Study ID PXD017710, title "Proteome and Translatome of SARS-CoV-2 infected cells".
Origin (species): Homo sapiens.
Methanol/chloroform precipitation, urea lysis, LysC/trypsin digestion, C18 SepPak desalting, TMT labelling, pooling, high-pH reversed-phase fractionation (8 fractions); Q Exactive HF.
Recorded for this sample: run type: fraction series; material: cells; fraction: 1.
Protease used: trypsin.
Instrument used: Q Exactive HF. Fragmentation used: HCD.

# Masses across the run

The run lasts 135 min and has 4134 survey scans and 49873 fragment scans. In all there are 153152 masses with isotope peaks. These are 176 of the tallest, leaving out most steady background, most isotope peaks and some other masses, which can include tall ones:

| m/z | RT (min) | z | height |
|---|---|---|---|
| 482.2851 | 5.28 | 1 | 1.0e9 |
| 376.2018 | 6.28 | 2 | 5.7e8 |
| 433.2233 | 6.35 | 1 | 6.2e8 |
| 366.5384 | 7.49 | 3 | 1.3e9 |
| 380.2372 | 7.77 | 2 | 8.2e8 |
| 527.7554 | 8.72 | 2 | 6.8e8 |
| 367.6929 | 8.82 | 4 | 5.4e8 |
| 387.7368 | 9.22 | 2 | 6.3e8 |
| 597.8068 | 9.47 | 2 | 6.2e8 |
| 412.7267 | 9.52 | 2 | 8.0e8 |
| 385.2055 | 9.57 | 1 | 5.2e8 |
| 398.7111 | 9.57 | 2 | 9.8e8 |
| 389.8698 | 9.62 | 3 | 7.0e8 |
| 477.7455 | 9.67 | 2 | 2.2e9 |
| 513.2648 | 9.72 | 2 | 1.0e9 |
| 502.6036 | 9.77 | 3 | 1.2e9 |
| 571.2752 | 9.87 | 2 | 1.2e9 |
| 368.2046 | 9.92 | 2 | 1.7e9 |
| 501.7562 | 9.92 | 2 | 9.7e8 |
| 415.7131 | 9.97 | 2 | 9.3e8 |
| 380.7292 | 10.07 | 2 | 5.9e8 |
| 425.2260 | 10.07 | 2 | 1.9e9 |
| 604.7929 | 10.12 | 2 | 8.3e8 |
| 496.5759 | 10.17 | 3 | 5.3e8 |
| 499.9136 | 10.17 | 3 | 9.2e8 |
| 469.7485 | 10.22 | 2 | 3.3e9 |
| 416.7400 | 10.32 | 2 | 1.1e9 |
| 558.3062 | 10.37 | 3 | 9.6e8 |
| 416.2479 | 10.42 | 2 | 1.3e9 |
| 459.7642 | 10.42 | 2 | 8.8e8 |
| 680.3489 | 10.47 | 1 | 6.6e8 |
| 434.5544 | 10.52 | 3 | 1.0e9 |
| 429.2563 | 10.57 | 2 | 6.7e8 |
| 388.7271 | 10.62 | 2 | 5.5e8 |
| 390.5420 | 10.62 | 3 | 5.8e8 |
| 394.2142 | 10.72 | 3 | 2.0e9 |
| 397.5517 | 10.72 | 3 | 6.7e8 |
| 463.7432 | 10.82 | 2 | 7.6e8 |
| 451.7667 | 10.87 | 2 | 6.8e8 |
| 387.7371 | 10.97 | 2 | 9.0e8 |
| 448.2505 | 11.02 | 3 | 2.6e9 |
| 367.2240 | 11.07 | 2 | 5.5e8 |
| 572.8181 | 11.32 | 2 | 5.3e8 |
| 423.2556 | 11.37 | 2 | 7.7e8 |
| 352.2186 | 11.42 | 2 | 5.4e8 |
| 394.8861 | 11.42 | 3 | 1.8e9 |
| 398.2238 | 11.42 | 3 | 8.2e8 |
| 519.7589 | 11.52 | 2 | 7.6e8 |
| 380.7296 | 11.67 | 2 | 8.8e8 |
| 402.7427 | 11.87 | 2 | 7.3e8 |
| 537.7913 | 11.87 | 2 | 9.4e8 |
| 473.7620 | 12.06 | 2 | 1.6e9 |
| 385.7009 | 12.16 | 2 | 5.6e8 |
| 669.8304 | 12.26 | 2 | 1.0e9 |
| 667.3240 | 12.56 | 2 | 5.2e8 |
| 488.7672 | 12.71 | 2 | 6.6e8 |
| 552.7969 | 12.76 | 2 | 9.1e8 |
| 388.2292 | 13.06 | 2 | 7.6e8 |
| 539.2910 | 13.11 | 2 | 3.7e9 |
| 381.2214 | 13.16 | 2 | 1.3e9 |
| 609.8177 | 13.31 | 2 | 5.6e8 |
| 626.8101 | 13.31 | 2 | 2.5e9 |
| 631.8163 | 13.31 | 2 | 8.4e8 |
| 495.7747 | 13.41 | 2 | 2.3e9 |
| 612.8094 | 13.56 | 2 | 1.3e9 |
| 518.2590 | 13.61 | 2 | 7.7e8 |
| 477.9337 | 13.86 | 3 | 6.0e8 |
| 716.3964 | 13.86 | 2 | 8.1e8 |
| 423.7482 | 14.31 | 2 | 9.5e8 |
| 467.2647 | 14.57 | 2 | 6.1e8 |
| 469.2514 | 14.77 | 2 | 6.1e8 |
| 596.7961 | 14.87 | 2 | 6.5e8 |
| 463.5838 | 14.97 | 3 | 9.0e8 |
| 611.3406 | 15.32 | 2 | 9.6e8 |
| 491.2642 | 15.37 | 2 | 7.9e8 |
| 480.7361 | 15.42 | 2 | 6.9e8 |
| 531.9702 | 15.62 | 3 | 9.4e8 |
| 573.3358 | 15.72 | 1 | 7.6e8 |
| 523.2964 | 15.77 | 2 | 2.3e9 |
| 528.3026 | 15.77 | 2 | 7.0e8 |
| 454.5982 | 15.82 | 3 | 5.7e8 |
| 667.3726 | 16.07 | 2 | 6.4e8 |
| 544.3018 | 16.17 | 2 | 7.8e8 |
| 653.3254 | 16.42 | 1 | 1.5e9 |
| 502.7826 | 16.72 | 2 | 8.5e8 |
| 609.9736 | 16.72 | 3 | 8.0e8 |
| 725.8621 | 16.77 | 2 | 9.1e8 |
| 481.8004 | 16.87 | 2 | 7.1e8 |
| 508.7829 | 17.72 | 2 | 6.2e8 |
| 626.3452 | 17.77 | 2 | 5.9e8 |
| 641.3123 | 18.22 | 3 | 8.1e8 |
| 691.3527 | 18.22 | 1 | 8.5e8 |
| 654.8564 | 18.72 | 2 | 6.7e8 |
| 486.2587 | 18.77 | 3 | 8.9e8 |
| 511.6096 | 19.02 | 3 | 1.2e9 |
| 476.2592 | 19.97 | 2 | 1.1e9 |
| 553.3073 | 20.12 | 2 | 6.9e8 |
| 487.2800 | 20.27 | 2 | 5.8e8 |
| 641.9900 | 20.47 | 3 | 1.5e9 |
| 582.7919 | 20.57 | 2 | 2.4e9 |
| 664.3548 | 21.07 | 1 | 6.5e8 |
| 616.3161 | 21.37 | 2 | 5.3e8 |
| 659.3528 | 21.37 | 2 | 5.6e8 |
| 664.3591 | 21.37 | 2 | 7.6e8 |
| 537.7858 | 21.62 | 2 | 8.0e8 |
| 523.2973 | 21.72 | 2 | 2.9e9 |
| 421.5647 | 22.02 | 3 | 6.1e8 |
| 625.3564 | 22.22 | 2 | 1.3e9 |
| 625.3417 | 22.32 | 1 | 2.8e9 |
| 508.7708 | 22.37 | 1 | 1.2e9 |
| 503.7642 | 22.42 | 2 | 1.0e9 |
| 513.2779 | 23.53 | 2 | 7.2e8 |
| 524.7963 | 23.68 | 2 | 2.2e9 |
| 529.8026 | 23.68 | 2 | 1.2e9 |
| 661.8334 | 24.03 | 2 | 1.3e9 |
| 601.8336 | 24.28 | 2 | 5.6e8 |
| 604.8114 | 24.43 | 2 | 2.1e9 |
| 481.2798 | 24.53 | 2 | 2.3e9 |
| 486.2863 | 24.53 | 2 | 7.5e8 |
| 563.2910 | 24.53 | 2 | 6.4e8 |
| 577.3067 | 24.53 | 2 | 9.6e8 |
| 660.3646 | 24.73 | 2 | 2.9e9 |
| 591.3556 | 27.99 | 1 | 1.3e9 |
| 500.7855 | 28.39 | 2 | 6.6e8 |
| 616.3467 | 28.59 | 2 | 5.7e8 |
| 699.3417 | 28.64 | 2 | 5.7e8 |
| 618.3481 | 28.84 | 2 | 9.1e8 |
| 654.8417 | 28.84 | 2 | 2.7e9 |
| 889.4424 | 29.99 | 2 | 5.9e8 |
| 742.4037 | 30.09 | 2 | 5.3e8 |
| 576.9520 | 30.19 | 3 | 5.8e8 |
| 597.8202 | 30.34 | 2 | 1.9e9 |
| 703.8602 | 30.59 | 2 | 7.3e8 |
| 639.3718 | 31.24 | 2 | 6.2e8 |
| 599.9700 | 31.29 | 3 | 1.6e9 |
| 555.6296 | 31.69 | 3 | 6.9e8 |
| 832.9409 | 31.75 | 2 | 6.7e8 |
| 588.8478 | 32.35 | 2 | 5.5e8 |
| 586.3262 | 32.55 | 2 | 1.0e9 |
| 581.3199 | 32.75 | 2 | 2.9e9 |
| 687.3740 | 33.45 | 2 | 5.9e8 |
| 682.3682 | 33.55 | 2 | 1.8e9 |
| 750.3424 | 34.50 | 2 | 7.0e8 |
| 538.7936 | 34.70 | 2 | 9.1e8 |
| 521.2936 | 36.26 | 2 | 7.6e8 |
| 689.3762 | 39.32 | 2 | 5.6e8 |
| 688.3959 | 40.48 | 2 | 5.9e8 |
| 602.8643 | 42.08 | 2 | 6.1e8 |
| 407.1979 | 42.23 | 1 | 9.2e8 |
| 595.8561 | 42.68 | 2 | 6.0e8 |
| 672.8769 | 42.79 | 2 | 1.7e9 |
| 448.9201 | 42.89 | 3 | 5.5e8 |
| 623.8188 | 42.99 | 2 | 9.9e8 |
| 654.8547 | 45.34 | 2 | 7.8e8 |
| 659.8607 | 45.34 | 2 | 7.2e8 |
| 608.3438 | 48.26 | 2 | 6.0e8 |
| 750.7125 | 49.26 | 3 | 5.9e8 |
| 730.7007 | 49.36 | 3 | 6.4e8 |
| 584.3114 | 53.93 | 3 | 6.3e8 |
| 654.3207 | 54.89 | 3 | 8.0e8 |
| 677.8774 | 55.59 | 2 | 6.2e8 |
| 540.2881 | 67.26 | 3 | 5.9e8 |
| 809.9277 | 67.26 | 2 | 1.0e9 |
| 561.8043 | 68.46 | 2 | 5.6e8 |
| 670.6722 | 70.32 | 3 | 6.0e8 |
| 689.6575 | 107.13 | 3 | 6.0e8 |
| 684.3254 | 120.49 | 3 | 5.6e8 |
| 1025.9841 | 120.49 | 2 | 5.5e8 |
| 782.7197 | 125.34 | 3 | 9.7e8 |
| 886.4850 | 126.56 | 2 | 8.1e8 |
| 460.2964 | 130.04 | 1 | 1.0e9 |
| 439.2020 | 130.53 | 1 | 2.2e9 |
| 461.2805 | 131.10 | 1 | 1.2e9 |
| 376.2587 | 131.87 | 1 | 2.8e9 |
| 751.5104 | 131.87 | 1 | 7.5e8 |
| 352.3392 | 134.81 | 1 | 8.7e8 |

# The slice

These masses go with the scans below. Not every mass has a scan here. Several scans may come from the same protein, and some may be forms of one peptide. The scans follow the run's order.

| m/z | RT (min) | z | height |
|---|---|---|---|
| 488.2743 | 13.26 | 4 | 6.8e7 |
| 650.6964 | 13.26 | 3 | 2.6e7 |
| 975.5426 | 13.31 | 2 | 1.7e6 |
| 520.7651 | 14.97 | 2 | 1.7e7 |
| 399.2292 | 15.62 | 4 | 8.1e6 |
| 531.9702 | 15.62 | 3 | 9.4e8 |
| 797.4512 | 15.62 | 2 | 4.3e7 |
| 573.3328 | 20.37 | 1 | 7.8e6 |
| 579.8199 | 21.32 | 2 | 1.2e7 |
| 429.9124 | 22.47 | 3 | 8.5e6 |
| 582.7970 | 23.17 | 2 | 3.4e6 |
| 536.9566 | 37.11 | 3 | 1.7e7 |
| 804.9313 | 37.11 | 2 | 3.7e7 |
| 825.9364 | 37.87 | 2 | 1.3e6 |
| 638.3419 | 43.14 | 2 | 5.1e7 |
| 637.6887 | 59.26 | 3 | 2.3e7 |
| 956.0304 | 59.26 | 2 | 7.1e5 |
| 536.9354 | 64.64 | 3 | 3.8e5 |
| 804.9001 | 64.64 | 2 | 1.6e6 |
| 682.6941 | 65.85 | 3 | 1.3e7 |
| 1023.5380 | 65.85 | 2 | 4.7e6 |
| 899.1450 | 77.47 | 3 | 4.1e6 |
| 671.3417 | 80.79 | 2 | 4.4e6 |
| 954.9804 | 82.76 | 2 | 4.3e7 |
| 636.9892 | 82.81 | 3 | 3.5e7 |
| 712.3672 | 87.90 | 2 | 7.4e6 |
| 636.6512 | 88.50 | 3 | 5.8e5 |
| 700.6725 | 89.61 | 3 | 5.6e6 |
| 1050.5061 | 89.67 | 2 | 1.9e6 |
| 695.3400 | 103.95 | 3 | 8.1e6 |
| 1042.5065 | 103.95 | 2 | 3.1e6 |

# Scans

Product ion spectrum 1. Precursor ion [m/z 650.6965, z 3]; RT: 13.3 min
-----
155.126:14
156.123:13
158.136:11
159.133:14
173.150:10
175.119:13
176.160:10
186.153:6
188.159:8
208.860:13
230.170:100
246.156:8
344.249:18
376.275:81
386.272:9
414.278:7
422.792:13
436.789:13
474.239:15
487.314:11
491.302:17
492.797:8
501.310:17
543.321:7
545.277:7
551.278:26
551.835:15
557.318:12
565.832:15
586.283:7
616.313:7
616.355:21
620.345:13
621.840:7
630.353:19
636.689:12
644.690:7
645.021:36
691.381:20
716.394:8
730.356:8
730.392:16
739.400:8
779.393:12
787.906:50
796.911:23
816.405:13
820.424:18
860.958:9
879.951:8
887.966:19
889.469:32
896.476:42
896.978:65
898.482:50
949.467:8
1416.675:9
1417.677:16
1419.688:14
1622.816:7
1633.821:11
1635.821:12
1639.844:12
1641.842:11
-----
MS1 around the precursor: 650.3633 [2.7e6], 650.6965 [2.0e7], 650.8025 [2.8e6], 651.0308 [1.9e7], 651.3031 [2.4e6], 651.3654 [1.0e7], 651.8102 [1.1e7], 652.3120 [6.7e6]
Matches: {"(tmt)-RK(tmt)EEEEAEDK(tmt)": "99%"}
Matched peaks:
cleaved tag: 230.170
y2++: 246.156
y1+: 376.275
b1+: 386.272
b3++: 436.789
y2+: 491.302
b4-NH3++: 492.797
b4++: 501.310
b5-NH3++: 557.318
b5++: 565.832
y3+: 620.345
b6-NH3++: 621.840
b6++: 630.353
prec-H2O+++: 644.690
prec-NH3+++: 645.021
y4+: 691.381
b8++: 730.392
b9-NH3++: 779.393
b9++: 787.906
y5+: 820.424
y6+: 949.467

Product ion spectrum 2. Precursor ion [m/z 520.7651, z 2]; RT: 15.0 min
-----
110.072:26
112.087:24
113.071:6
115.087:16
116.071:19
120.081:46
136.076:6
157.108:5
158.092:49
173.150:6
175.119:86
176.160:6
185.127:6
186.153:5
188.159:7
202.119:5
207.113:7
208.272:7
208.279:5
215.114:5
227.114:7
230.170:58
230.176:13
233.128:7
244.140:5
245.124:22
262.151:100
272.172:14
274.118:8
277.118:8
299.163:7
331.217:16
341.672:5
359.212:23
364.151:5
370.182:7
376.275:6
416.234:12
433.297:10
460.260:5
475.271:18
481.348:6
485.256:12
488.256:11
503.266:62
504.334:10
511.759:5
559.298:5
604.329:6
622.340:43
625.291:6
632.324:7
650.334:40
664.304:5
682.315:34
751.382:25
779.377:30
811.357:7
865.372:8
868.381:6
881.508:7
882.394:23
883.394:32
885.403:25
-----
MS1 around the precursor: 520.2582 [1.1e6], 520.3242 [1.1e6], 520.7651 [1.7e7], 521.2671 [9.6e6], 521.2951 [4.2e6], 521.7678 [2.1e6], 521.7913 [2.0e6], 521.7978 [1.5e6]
Matches: {"(tmt)-EGSFESR": "99%"}
Matched peaks:
imm R-NH3: 112.087
imm F: 120.081
y1-H2O+: 157.108
y1-NH3+: 158.092
y1+: 175.119
cleaved tag: 230.170
y2-H2O+: 244.140
y2-NH3+: 245.124
y2+: 262.151
int(FE): 277.118
a1+: 331.217
b1+: 359.212
int(SFE): 364.151
b2+: 416.234
a3+: 475.271
b3-H2O+: 485.256
b3+: 503.266
prec-H2O++: 511.759
a4+: 622.340
y5+: 625.291
b4-H2O+: 632.324
b4+: 650.334
y6-H2O+: 664.304
y6+: 682.315
a5+: 751.382
b5+: 779.377

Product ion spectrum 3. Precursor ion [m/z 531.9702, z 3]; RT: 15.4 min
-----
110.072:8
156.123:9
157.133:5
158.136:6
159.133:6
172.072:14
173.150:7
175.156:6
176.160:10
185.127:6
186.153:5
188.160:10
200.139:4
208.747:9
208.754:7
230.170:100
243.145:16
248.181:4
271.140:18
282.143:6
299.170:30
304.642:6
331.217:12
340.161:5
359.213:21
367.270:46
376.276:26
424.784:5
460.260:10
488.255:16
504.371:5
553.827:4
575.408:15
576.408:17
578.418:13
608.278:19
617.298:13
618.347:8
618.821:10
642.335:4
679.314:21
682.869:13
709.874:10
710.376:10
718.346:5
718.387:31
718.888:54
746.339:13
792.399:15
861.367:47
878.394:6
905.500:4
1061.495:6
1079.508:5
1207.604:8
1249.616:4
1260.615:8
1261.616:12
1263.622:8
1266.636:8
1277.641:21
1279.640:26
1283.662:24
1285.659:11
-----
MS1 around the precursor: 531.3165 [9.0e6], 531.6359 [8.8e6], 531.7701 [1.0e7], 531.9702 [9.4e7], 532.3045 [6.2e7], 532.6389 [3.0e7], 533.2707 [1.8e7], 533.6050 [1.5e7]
Matches: {"(tmt)-EEEEDK(tmt)K(tmt)": "99%"}
Matched peaks:
cleaved tag: 230.170
a1+: 331.217
b1+: 359.213
y2++: 367.270
y1+: 376.276
y3++: 424.784
a2+: 460.260
b2+: 488.255
y5++: 553.827
b3+: 617.298
y6++: 618.347
a4+: 718.346
b4+: 746.339
b5+: 861.367

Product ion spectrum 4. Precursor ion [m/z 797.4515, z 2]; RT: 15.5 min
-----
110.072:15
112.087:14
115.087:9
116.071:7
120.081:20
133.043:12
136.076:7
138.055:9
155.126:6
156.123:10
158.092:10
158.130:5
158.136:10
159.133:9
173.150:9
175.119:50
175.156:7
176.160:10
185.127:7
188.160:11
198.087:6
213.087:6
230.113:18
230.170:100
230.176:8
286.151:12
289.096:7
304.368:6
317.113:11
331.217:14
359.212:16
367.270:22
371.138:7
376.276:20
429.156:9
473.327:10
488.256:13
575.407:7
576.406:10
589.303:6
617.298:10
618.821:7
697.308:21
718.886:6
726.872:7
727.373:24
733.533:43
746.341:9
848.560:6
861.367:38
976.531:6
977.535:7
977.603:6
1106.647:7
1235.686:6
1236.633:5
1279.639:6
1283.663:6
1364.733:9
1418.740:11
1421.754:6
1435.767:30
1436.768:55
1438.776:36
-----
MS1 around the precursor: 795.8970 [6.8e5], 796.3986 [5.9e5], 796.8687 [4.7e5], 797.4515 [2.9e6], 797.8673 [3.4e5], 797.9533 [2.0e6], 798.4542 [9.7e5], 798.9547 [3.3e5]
Same neutral mass as scan 3, at another charge and at about the same time. Shared peaks include scan 3's b1+, b2+, b3+, b4+, b5+ and y1+.
Matches: {"(tmt)-EEEEDK(tmt)K(tmt)": "99%"}
Matched peaks:
cleaved tag: 230.170
a1+: 331.217
b1+: 359.212
y1+: 376.276
b2+: 488.256
a3+: 589.303
b3+: 617.298
y2+: 733.533
b4+: 746.341
y3+: 848.560
b5+: 861.367
y4+: 977.603
y5+: 1106.647
y6+: 1235.686

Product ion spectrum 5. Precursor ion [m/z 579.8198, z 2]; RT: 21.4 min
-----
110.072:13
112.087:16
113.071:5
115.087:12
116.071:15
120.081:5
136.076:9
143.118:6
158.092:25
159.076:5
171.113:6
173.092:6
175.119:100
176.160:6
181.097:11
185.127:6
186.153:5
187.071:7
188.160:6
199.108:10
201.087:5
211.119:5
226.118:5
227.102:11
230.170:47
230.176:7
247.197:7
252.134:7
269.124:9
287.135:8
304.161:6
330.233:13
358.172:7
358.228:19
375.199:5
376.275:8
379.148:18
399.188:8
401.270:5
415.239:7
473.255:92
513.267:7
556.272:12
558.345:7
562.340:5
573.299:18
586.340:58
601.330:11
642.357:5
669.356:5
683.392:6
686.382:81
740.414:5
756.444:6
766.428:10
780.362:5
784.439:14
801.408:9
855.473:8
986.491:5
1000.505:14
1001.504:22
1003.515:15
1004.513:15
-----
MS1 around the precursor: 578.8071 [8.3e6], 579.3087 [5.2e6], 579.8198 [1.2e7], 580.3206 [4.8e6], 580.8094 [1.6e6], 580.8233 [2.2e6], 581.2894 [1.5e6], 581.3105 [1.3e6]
Matches: {"(tmt)-QDLPTAER": "99%"}
Matched peaks:
imm R-NH3: 112.087
y1-NH3+: 158.092
int(PT-CO): 171.113
int(TA): 173.092
y1+: 175.119
int(PT-H2O): 181.097
int(PT): 199.108
int(AE): 201.087
cleaved tag: 230.170
y2-NH3+: 287.135
y2+: 304.161
a1+: 330.233
y3-NH3+: 358.172
b1+: 358.228
y3+: 375.199
int(PTAE): 399.188
b2+: 473.255
y5-NH3+: 556.272
a3+: 558.345
y5+: 573.299
b3+: 586.340
y6-NH3+: 669.356
b4+: 683.392
y6+: 686.382
a5+: 756.444
b5-H2O+: 766.428
b5+: 784.439
y7+: 801.408
b6+: 855.473

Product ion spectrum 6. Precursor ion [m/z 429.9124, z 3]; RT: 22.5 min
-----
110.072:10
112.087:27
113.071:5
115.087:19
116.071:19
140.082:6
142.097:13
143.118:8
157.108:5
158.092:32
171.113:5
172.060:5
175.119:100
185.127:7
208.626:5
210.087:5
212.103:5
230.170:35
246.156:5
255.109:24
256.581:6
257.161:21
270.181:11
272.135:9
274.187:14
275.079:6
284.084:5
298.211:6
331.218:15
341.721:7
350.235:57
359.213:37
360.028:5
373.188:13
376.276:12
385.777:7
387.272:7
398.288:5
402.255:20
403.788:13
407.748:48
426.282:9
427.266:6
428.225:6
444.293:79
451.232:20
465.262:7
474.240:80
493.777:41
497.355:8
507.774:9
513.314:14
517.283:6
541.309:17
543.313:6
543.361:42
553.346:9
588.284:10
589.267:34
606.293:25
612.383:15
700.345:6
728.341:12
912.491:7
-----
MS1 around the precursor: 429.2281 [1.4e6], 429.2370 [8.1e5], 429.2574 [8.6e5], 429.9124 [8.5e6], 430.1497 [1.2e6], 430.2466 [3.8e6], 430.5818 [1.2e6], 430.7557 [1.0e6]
Matches: {"(tmt)-EDDRVGLVR": "99%"}
Matched peaks:
imm R-NH3: 112.087
int(GL-CO): 143.118
y1-H2O+: 157.108
y1-NH3+: 158.092
int(GL): 171.113
y1+: 175.119
cleaved tag: 230.170
y2-NH3+: 257.161
int(VGL): 270.181
int(DR): 272.135
y2+: 274.187
a1+: 331.218
y6-NH3++: 341.721
y6++: 350.235
b1+: 359.213
b4++: 373.188
y3+: 387.272
y7++: 407.748
y4-H2O+: 426.282
y4-NH3+: 427.266
int(DRVG): 428.225
y4+: 444.293
b6++: 451.232
y8++: 465.262
b2+: 474.240
b7++: 507.774
y5+: 543.361
b3+: 589.267
b4-NH3+: 728.341
y8-NH3+: 912.491

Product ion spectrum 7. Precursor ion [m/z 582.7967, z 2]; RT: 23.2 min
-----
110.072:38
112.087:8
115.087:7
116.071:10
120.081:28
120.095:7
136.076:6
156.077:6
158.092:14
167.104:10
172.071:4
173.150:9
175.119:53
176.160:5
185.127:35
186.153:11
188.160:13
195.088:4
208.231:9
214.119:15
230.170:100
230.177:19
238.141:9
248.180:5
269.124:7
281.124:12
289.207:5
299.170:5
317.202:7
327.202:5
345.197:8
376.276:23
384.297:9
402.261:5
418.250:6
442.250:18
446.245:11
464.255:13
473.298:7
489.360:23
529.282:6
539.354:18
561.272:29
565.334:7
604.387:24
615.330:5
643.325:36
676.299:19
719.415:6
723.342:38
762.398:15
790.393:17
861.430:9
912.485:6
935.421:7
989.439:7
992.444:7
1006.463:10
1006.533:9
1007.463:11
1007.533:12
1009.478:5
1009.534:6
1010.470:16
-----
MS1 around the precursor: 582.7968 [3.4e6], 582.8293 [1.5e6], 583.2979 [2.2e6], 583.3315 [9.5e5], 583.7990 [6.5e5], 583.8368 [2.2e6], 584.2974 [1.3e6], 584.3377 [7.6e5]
Matches: {"(tmt)-PDSNFAER": "99%"}
Matched peaks:
imm R-NH3: 112.087
imm F: 120.081
y1-NH3+: 158.092
y1+: 175.119
cleaved tag: 230.170
b2+: 442.250
b3+: 529.282
a4+: 615.330
b4+: 643.325
y6+: 723.342
a5+: 762.398
b5+: 790.393
b6+: 861.430

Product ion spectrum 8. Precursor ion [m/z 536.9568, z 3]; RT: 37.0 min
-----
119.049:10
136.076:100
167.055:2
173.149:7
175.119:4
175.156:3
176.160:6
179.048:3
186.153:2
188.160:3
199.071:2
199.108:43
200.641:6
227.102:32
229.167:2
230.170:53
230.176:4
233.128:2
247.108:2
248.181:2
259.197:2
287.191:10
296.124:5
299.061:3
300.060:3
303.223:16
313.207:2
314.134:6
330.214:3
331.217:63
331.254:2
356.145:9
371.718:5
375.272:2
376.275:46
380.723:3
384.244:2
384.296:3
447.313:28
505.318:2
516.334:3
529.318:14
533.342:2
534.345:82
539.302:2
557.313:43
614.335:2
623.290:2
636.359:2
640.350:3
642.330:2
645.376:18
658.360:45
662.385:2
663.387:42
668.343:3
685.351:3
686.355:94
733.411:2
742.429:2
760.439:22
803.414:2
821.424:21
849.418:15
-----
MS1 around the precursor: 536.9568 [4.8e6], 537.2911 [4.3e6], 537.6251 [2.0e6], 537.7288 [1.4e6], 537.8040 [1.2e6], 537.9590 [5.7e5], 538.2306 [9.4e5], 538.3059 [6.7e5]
Matches: {"(tmt)-TPEEYPESAK(tmt)": "99%"}
Matched peaks:
imm Y: 136.076
int(PE-CO): 199.108
int(PE): 227.102
cleaved tag: 230.170
int(PES-H2O): 296.124
a1+: 303.223
int(PES): 314.134
b1+: 331.217
int(PEE): 356.145
y5-H2O++: 371.718
y1+: 376.275
y5++: 380.723
y2+: 447.313
y3-H2O+: 516.334
a3+: 529.318
y3+: 534.345
b3-H2O+: 539.302
b3+: 557.313
y4-H2O+: 645.376
a4+: 658.360
y4+: 663.387
b4-H2O+: 668.343
b4+: 686.355
y5-H2O+: 742.429
y5+: 760.439
a5+: 821.424
b5+: 849.418

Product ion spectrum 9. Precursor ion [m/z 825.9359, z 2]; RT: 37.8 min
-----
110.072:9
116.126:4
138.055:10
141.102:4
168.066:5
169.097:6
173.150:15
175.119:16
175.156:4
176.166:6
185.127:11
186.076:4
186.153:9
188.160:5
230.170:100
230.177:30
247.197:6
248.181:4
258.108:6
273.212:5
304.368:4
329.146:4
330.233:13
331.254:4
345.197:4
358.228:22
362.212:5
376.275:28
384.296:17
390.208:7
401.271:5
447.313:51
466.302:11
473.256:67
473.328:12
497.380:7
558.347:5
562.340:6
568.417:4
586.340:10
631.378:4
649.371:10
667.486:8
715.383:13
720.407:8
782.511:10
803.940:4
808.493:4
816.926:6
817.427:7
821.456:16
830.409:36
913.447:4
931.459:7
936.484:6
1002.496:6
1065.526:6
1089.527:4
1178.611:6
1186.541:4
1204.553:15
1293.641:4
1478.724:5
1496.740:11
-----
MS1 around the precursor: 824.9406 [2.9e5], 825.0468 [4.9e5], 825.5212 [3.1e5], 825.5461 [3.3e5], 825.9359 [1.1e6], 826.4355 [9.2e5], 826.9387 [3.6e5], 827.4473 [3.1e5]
Matches: {"(tmt)-QDIEDTASDAK(tmt)": "99%"}
Matched peaks:
cleaved tag: 230.170
a1+: 330.233
b1+: 358.228
y1+: 376.275
y2+: 447.313
b2+: 473.256
a3+: 558.347
y3+: 562.340
b3+: 586.340
y4+: 649.371
b4+: 715.383
y5+: 720.407
prec-H2O++: 816.926
prec-NH3++: 817.427
y6+: 821.456
b5+: 830.409
b6-H2O+: 913.447
b6+: 931.459
y7+: 936.484
b7+: 1002.496
y8+: 1065.526
b8+: 1089.527
y9+: 1178.611
b9-H2O+: 1186.541
b9+: 1204.553
y10+: 1293.641

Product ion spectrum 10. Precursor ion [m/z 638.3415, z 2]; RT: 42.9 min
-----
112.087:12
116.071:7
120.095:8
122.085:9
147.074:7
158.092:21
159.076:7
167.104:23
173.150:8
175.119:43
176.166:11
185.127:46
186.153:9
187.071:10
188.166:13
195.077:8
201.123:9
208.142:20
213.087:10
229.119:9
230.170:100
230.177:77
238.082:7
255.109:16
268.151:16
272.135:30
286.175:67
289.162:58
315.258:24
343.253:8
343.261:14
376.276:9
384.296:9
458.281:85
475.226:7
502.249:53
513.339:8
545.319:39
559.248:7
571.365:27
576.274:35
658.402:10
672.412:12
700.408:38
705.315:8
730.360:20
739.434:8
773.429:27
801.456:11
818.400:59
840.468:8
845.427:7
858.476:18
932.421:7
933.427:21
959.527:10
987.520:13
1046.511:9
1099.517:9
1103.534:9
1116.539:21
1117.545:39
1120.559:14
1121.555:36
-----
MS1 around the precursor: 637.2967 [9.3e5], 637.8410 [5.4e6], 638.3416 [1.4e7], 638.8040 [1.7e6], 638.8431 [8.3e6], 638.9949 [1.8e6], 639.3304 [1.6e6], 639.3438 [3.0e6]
Matches: {"(tmt)-IDLETGENR": "99%"}
Matched peaks:
imm R-NH3: 112.087
y1-NH3+: 158.092
y1+: 175.119
cleaved tag: 230.170
y2-NH3+: 272.135
y2+: 289.162
a1+: 315.258
b1+: 343.253
b2+: 458.281
y4+: 475.226
y5-NH3+: 559.248
b3+: 571.365
y5+: 576.274
a4+: 672.412
b4+: 700.408
y6+: 705.315
b5+: 801.456
y7+: 818.400
b6-H2O+: 840.468
b6+: 858.476
y8+: 933.427
a7+: 959.527
b7+: 987.520

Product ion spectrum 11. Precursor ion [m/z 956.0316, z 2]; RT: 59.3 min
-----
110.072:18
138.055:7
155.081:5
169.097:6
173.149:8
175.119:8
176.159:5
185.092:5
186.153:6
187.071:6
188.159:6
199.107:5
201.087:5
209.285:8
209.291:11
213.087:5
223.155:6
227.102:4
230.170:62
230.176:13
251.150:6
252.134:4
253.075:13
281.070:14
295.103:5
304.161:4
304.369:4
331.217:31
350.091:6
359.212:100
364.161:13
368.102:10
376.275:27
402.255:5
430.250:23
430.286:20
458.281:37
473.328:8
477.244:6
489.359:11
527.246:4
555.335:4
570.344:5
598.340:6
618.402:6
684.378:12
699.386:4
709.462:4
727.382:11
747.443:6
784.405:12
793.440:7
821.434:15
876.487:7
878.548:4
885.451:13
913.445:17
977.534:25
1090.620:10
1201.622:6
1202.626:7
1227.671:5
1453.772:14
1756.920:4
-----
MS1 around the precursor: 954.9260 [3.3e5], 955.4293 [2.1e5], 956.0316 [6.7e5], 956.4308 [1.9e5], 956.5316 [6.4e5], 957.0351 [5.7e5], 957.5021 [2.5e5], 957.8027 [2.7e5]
Matches: {"(tmt)-EVPEHITEEELK(tmt)": "99%"}
Matched peaks:
imm H: 110.072
int(PE-CO): 199.107
int(HI-CO): 223.155
int(PE): 227.102
cleaved tag: 230.170
int(HI): 251.150
a1+: 331.217
b1+: 359.212
int(PEH): 364.161
y1+: 376.275
a2+: 430.286
b2+: 458.281
int(PEHI): 477.244
y2+: 489.359
b3+: 555.335
y3+: 618.402
b4+: 684.378
y4+: 747.443
a5+: 793.440
b5+: 821.434
y5+: 876.487
y6+: 977.534
y7+: 1090.620
y8+: 1227.671
y10+: 1453.772

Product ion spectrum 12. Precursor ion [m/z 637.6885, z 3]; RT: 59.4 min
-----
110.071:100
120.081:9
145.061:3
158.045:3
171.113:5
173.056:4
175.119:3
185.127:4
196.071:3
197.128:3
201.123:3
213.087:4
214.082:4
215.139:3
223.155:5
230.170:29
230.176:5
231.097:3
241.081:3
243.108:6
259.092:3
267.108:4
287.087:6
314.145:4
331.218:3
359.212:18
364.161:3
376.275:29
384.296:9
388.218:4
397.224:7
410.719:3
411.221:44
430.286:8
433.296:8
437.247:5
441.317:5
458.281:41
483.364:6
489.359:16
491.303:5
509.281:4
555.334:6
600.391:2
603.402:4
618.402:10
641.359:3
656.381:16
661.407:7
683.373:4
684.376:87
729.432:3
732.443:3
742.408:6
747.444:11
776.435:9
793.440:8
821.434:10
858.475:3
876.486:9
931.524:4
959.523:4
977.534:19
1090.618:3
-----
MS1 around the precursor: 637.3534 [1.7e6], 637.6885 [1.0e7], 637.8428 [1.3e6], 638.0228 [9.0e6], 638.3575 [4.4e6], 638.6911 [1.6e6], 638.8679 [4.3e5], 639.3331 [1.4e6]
The same neutral mass as scan 11, in a different charge state and at about the same time. Shared peaks include that scan's b5+, y1+, y2+, y3+, y4+, y5+, y6+ and y7+.
Matches: {"(tmt)-EVPEHITEEELK(tmt)": "99%"}
Matched peaks:
imm H: 110.071
int(VP): 197.128
int(TE-H2O): 213.087
int(IT): 215.139
cleaved tag: 230.170
int(TE): 231.097
int(EE-H2O): 241.081
int(EE): 259.092
int(EH): 267.108
a1+: 331.218
b1+: 359.212
int(PEH): 364.161
y1+: 376.275
b5++: 411.221
a2+: 430.286
b2+: 458.281
y2+: 489.359
b7-H2O++: 509.281
b3+: 555.334
y3-H2O+: 600.391
y3+: 618.402
a4+: 656.381
b4+: 684.376
y4-H2O+: 729.432
y4+: 747.444
a5+: 793.440
b5+: 821.434
y5-H2O+: 858.475
y5+: 876.486
y6-H2O+: 959.523
y6+: 977.534
y7+: 1090.618

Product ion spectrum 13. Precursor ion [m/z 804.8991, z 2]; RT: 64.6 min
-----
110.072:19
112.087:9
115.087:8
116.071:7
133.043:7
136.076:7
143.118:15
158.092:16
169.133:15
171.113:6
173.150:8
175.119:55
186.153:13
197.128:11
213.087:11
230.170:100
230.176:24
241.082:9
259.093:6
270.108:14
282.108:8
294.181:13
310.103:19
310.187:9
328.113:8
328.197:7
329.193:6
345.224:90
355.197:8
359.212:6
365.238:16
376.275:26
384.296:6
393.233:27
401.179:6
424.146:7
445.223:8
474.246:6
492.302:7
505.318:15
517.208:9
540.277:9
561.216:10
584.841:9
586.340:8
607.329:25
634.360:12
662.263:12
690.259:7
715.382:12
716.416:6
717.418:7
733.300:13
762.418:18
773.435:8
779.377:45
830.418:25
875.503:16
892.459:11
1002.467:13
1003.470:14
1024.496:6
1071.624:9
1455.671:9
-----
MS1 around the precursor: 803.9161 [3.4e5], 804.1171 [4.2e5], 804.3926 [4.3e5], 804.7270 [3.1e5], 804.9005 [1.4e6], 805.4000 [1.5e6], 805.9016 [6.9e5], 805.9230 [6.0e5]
Matches: {"(tmt)-YVDGDLC(cam)PDGIR": "99%"}
Matched peaks:
imm R-NH3: 112.087
imm C(cam): 133.043
imm Y: 136.076
y1-NH3+: 158.092
y1+: 175.119
cleaved tag: 230.170
int(PDG): 270.108
y3-NH3+: 328.197
y3+: 345.224
a1+: 365.238
b1+: 393.233
b2+: 492.302
y5-NH3+: 540.277
b3+: 607.329
b5+: 779.377
y7+: 830.418
b6+: 892.459
y9+: 1002.467
y9+ isotope: 1003.470

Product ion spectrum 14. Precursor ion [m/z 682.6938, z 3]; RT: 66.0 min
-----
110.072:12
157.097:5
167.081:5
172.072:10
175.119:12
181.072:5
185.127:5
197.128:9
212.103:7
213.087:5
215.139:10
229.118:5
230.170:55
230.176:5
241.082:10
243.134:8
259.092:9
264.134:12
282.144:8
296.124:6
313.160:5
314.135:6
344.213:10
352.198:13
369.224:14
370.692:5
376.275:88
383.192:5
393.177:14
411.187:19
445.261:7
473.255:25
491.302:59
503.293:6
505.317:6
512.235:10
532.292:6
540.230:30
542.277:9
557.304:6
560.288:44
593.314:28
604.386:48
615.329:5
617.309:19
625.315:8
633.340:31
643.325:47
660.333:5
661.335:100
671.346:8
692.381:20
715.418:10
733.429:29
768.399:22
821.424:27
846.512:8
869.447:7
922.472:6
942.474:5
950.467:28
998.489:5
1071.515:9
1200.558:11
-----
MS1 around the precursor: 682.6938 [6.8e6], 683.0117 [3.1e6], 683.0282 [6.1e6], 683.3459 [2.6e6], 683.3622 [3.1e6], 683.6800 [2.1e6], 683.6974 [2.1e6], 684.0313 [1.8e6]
Matches: {"(tmt)-NESTPPSEELELDK(tmt)": "99%"}
Matched peaks:
int(EL-CO): 215.139
int(LD): 229.118
cleaved tag: 230.170
int(EE-H2O): 241.082
int(EL): 243.134
int(EE): 259.092
int(PPS-H2O): 264.134
int(PPS): 282.144
int(PSE-H2O): 296.124
int(PSE): 314.135
b1+: 344.213
y1+: 376.275
int(STPP): 383.192
int(PPSE): 411.187
a2+: 445.261
b2+: 473.255
y2+: 491.302
a3+: 532.292
int(PPSEE): 540.230
b3-H2O+: 542.277
b3+: 560.288
y3+: 604.386
a4+: 633.340
b4-H2O+: 643.325
b4+: 661.335
y4-H2O+: 715.418
y4+: 733.429
y5+: 846.512
b7+: 942.474
b8+: 1071.515
b9+: 1200.558

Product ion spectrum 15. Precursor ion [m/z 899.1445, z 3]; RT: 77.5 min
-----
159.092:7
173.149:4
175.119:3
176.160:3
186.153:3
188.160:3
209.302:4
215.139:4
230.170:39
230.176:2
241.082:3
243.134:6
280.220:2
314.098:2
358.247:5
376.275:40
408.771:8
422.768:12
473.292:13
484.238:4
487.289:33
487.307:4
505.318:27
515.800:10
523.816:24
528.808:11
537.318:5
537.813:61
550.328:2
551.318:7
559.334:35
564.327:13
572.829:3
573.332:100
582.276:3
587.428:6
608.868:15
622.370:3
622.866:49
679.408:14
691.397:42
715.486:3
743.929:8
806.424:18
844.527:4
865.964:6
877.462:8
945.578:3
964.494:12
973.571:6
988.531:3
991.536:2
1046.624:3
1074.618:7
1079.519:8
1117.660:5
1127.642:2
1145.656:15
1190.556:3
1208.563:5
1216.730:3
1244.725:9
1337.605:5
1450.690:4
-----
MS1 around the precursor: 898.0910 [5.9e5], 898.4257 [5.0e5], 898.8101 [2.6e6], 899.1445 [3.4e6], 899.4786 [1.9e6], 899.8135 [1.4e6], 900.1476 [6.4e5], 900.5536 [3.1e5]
Matches: unknown

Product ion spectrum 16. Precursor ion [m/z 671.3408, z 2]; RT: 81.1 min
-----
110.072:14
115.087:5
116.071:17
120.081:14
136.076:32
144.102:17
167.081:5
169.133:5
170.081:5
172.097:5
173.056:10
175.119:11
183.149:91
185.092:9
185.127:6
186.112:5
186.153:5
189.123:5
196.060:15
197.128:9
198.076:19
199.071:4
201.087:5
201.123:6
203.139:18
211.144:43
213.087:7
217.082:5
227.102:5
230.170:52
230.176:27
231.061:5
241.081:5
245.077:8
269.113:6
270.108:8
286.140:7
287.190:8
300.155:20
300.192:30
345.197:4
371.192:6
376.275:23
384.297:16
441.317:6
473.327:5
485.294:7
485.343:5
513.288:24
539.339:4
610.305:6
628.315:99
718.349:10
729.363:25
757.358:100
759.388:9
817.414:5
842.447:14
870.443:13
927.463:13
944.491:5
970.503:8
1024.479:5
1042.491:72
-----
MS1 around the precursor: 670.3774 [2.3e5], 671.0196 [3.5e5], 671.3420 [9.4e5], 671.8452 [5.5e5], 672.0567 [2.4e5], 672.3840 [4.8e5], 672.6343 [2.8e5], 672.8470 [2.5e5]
Matches: {"(tmt)-GPEDEIGDPLA": "99%"}
Matched peaks:
y2-H2O+: 185.127
y2+: 203.139
cleaved tag: 230.170
int(GDP): 270.108
int(IGD): 286.140
b1+: 287.190
int(EIG): 300.155
y3+: 300.192
a3+: 485.294
b3+: 513.288
b4-H2O+: 610.305
b4+: 628.315
a5+: 729.363
b5+: 757.358
a6+: 842.447
b6+: 870.443
b7+: 927.463
b8-H2O+: 1024.479
b8+: 1042.491

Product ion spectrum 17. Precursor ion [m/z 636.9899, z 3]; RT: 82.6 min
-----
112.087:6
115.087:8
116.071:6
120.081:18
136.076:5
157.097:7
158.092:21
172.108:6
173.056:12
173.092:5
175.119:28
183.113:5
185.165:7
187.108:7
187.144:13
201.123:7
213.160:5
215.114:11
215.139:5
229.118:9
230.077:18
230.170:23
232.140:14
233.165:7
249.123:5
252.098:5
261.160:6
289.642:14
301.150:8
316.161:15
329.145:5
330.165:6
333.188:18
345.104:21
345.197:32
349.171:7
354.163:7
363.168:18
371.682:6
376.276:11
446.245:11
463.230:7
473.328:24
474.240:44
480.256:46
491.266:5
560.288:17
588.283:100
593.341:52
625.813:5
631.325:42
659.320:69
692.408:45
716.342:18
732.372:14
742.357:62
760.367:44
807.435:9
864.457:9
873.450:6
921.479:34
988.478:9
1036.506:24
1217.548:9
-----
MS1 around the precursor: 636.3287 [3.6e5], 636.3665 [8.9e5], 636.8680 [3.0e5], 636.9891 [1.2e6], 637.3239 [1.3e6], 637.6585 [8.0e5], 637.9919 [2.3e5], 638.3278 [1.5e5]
Matches: {"(tmt)-DENATLDGGDVLFTGR": "99%"}
Matched peaks:
imm R-NH3: 112.087
imm F: 120.081
y1-NH3+: 158.092
int(DG): 173.056
int(AT): 173.092
y1+: 175.119
int(VL-CO): 185.165
int(TL-CO): 187.144
int(LD-CO): 201.123
int(VL): 213.160
y2-NH3+: 215.114
int(TL): 215.139
int(LD): 229.118
int(DGG): 230.077
cleaved tag: 230.170
y2+: 232.140
int(LF-CO): 233.165
int(FT): 249.123
int(LF): 261.160
y3-NH3+: 316.161
int(GGDV): 329.145
int(TLD): 330.165
y3+: 333.188
int(DGGD): 345.104
b1+: 345.197
a2+: 446.245
y4-NH3+: 463.230
b2+: 474.240
y4+: 480.256
a3+: 560.288
b3+: 588.283
y5+: 593.341
a4+: 631.325
b4+: 659.320
y6+: 692.408
a5+: 732.372
b5-H2O+: 742.357
b5+: 760.367
y7+: 807.435
y8+: 864.457
b6+: 873.450
y9+: 921.479
b7+: 988.478
y10+: 1036.506
b10+: 1217.548

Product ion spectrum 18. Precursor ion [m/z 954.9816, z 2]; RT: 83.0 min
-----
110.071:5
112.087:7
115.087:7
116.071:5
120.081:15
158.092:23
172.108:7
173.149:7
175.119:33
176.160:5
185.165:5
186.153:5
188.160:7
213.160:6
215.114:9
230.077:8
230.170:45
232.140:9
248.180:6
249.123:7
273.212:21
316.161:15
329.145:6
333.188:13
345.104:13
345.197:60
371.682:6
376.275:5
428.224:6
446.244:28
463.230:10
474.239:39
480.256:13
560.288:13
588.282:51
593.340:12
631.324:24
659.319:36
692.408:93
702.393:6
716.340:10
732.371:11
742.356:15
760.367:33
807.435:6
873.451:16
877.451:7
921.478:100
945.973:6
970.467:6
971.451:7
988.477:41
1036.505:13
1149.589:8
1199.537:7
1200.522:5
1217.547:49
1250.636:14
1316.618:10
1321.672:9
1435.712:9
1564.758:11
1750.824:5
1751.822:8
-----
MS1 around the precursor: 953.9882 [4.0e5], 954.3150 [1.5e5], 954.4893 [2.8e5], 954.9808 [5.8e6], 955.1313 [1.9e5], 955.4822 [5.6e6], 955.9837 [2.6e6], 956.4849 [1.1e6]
The same neutral mass as scan 17, in a different charge state and at about the same time. The peaks in common include scan 17's y2+, y3+, y4+, y5+, y6+, y7+, y9+ and y10+.
Matches: {"(tmt)-DENATLDGGDVLFTGR": "99%"}
Matched peaks:
imm R-NH3: 112.087
imm F: 120.081
y1-NH3+: 158.092
y1+: 175.119
int(VL-CO): 185.165
int(VL): 213.160
y2-NH3+: 215.114
int(DGG): 230.077
cleaved tag: 230.170
y2+: 232.140
int(FT): 249.123
y3-NH3+: 316.161
int(GGDV): 329.145
y3+: 333.188
int(DGGD): 345.104
b1+: 345.197
a2+: 446.244
y4-NH3+: 463.230
b2+: 474.239
y4+: 480.256
a3+: 560.288
b3+: 588.282
y5+: 593.340
a4+: 631.324
b4+: 659.319
y6+: 692.408
a5+: 732.371
b5-H2O+: 742.356
b5+: 760.367
y7+: 807.435
b6+: 873.451
y9+: 921.478
prec-H2O++: 945.973
b7-H2O+: 970.467
b7-NH3+: 971.451
b7+: 988.477
y10+: 1036.505
y11+: 1149.589
b10-H2O+: 1199.537
b10-NH3+: 1200.522
b10+: 1217.547
y12+: 1250.636
b11+: 1316.618
y13+: 1321.672
y14+: 1435.712
y15+: 1564.758

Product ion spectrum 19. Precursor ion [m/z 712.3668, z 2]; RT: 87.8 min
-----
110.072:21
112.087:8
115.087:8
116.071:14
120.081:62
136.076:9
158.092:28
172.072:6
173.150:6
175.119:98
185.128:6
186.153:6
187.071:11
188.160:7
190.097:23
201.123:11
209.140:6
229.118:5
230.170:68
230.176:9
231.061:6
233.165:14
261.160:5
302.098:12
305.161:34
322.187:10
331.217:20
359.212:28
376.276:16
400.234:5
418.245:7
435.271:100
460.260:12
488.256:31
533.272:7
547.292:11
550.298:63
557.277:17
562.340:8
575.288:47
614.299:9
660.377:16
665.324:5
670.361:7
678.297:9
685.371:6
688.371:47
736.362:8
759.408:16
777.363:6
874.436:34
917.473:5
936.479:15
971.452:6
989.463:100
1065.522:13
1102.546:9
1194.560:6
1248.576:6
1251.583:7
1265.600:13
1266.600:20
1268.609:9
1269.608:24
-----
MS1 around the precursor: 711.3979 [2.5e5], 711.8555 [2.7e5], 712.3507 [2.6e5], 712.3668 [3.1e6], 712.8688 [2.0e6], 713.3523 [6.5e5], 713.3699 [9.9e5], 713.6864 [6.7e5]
Matches: {"(tmt)-EESLADDLFR": "99%"}
Matched peaks:
imm R-NH3: 112.087
imm F: 120.081
y1-NH3+: 158.092
y1+: 175.119
int(LA): 185.128
int(AD): 187.071
int(SL): 201.123
int(DL): 229.118
cleaved tag: 230.170
int(DD): 231.061
int(LF-CO): 233.165
int(LF): 261.160
int(ADD): 302.098
y2-NH3+: 305.161
y2+: 322.187
a1+: 331.217
b1+: 359.212
y3-NH3+: 418.245
y3+: 435.271
a2+: 460.260
b2+: 488.256
a3+: 547.292
y4+: 550.298
b3-H2O+: 557.277
b3+: 575.288
a4+: 660.377
y5+: 665.324
b4-H2O+: 670.361
b4+: 688.371
y6+: 736.362
b5+: 759.408
b6+: 874.436
y8+: 936.479
b7-H2O+: 971.452
b7+: 989.463
y9+: 1065.522
b8+: 1102.546

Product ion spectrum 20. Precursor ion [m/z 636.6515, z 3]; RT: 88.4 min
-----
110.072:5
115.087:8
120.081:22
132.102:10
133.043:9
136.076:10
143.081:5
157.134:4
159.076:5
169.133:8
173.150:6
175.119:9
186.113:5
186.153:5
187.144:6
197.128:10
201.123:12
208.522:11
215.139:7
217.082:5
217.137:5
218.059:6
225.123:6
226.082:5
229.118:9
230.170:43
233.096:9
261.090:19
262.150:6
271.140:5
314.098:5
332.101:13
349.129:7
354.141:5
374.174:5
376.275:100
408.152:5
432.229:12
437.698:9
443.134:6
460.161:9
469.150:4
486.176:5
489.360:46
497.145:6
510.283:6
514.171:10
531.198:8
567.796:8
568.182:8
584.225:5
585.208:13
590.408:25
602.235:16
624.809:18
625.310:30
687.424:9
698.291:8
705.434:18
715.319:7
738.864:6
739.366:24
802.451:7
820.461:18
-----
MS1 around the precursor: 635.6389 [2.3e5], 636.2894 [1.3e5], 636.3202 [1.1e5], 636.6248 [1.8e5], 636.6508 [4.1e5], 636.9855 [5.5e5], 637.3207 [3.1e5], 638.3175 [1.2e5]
Matches: {"C(cam)GNQAAIMELDDTLK(tmt)": "99%"}
Matched peaks:
int(AA-CO): 115.087
a1+: 133.043
int(AA): 143.081
int(TL-CO): 187.144
int(TL-H2O): 197.128
int(LD-CO): 201.123
int(TL): 215.139
int(DT): 217.082
b2+: 218.059
int(LD): 229.118
cleaved tag: 230.170
int(ME-CO): 233.096
int(ME): 261.090
int(QAA): 271.140
b3+: 332.101
int(IME): 374.174
y1+: 376.275
b4-NH3+: 443.134
b4+: 460.161
y2+: 489.360
b5-NH3+: 514.171
b5+: 531.198
b6-H2O+: 584.225
b6-NH3+: 585.208
y3+: 590.408
b6+: 602.235
y4-H2O+: 687.424
b7-NH3+: 698.291
y4+: 705.434
b7+: 715.319
y5-H2O+: 802.451
y5+: 820.461

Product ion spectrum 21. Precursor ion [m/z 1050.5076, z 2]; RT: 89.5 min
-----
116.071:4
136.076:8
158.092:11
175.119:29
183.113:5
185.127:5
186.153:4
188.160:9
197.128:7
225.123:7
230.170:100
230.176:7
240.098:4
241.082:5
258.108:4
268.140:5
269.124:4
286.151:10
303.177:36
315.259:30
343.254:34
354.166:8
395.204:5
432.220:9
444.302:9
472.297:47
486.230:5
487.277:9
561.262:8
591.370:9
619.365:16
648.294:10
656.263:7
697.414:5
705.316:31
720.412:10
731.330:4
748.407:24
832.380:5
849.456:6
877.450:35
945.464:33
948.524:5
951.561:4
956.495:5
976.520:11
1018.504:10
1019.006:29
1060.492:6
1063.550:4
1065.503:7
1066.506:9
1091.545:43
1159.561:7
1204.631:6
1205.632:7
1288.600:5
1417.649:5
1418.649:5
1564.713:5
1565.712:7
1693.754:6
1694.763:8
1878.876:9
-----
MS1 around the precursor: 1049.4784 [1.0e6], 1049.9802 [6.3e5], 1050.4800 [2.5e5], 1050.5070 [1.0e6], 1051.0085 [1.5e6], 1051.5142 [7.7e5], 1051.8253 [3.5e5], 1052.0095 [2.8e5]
Matches: {"(tmt)-IEFEEVDITM(ox)SEEQR": "99%"}
Matched peaks:
y1-NH3+: 158.092
y1+: 175.119
cleaved tag: 230.170
int(EQ-H2O): 240.098
int(EQ): 258.108
y2-NH3+: 286.151
y2+: 303.177
a1+: 315.259
b1+: 343.254
y3+: 432.220
a2+: 444.302
b2+: 472.297
y4+: 561.262
a3+: 591.370
b3+: 619.365
y5+: 648.294
a4+: 720.412
y6-CH4SO+: 731.330
b4+: 748.407
y7-CH4SO+: 832.380
a5+: 849.456
b5+: 877.450
y8-CH4SO+: 945.464
a6+: 948.524
b6+: 976.520
prec-CH4SO++: 1018.504
y9-CH4SO+: 1060.492
a7+: 1063.550
b7+: 1091.545
y10-CH4SO+: 1159.561
b8+: 1204.631
b8+ isotope: 1205.632
y11-CH4SO+: 1288.600
y12-CH4SO+: 1417.649
y12-CH4SO+ isotope: 1418.649
y13-CH4SO+: 1564.713
y13-CH4SO+ isotope: 1565.712
y14-CH4SO+: 1693.754
y14-CH4SO+ isotope: 1694.763

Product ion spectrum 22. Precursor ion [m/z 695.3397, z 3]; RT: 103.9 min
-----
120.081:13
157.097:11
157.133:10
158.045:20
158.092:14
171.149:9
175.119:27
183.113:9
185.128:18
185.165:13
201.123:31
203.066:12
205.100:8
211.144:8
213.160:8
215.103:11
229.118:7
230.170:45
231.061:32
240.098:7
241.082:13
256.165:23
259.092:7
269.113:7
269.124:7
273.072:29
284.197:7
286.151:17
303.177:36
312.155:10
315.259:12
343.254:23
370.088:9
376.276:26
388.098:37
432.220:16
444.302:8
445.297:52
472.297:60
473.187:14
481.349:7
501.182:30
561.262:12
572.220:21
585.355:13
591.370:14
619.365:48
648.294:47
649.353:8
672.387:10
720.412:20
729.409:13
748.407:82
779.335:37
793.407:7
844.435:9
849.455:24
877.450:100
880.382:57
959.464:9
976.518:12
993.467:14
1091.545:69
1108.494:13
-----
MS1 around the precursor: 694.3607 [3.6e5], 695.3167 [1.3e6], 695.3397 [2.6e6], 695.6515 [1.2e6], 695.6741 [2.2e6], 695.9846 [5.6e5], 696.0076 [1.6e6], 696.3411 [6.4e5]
Relative to scan 21, this peptide measures about 16.00 Da lighter. Recurring here: that scan's b5+, b6+, b7+, y1+, y2+, y3+, y4+ and y5+.
Matches: {"(tmt)-IEFEEVDITMSEEQR": "99%"}
Matched peaks:
imm F: 120.081
y1-NH3+: 158.092
y1+: 175.119
int(EV-CO): 201.123
int(VD): 215.103
int(EV): 229.118
cleaved tag: 230.170
int(EE-H2O): 241.082
int(EE): 259.092
y2-NH3+: 286.151
y2+: 303.177
a1+: 315.259
b1+: 343.254
y3+: 432.220
a2+: 444.302
b2+: 472.297
int(EEVD): 473.187
y4+: 561.262
a3+: 591.370
b3+: 619.365
y5+: 648.294
a4+: 720.412
b4+: 748.407
y6+: 779.335
a5+: 849.455
b5+: 877.450
y7+: 880.382
b6+: 976.518
y8+: 993.467
b7+: 1091.545
y9+: 1108.494

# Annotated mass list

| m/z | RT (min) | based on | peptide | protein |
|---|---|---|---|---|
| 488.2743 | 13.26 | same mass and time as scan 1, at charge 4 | (tmt)-RK(tmt)EEEEAEDK(tmt) | CALR |
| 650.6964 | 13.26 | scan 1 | (tmt)-RK(tmt)EEEEAEDK(tmt) | CALR |
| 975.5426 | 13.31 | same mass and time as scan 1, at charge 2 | (tmt)-RK(tmt)EEEEAEDK(tmt) | CALR |
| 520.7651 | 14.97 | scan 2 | (tmt)-EGSFESR | PLCG1 |
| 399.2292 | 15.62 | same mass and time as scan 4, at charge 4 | (tmt)-EEEEDK(tmt)K(tmt) | CALR |
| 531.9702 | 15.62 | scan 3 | (tmt)-EEEEDK(tmt)K(tmt) | CALR |
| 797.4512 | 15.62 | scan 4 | (tmt)-EEEEDK(tmt)K(tmt) | CALR |
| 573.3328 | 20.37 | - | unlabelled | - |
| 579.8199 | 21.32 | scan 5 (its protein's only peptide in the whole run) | (tmt)-QDLPTAER | SYNRG (rests on one peptide) |
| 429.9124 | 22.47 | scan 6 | (tmt)-EDDRVGLVR | IGF2R |
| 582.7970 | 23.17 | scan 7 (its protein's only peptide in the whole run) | (tmt)-PDSNFAER | HACL1 (rests on one peptide) |
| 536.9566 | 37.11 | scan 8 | (tmt)-TPEEYPESAK(tmt) | DDAH1 |
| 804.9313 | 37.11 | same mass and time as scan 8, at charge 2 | (tmt)-TPEEYPESAK(tmt) | DDAH1 |
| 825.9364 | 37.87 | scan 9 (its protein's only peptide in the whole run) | (tmt)-QDIEDTASDAK(tmt) | RFX5 (rests on one peptide) |
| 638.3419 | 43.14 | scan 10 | (tmt)-IDLETGENR | LRP1 |
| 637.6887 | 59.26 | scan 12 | (tmt)-EVPEHITEEELK(tmt) | TRMT10C |
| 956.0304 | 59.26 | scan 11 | (tmt)-EVPEHITEEELK(tmt) | TRMT10C |
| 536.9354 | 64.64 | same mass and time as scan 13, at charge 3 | (tmt)-YVDGDLC(cam)PDGIR | IGF2R |
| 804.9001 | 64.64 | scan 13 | (tmt)-YVDGDLC(cam)PDGIR | IGF2R |
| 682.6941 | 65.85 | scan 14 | (tmt)-NESTPPSEELELDK(tmt) | TRMT10C |
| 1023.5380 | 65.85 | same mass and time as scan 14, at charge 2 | (tmt)-NESTPPSEELELDK(tmt) | TRMT10C |
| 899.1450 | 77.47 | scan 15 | unlabelled | - |
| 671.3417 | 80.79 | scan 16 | (tmt)-GPEDEIGDPLA | LRP1 |
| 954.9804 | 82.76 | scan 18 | (tmt)-DENATLDGGDVLFTGR | DDAH1 |
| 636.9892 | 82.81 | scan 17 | (tmt)-DENATLDGGDVLFTGR | DDAH1 |
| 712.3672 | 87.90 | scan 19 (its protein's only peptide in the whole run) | (tmt)-EESLADDLFR | NBN (rests on one peptide) |
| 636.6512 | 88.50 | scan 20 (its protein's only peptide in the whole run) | C(cam)GNQAAIMELDDTLK(tmt) | PPP2CB (or a close relative) (rests on one peptide) |
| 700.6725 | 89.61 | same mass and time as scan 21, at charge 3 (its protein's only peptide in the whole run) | (tmt)-IEFEEVDITM(ox)SEEQR | SH3BGRL2 (rests on one peptide) |
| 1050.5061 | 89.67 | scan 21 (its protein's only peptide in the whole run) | (tmt)-IEFEEVDITM(ox)SEEQR | SH3BGRL2 (rests on one peptide) |
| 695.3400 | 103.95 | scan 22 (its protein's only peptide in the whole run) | (tmt)-IEFEEVDITMSEEQR | SH3BGRL2 (rests on one peptide) |
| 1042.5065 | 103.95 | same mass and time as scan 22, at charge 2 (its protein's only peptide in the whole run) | (tmt)-IEFEEVDITMSEEQR | SH3BGRL2 (rests on one peptide) |

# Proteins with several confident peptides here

- Scans 1, 3 and 4: 2 peptides of Calreticulin (CALR, P27797). These scans cover residues 369-385 of its 417 residues.
- Scans 6 and 13: 2 peptides of Cation-independent mannose-6-phosphate receptor (IGF2R, P11717). These scans cover residues 1455-1466 and 2447-2455 of its 2491 residues.
- Scans 8, 17 and 18: 2 peptides of N(G),N(G)-dimethylarginine dimethylaminohydrolase 1 (DDAH1, O94760). These scans cover residues 121-136 and 238-247 of its 285 residues.
- Scans 10 and 16: 2 peptides of Prolow-density lipoprotein receptor-related protein 1 (LRP1, Q07954). These scans cover residues 2079-2087 and 4534-4544 of its 4544 residues.
- Scans 11, 12 and 14: 2 peptides of tRNA methyltransferase 10 homolog C (TRMT10C, Q7L0Y3). These scans cover residues 52-65 and 107-118 of its 403 residues.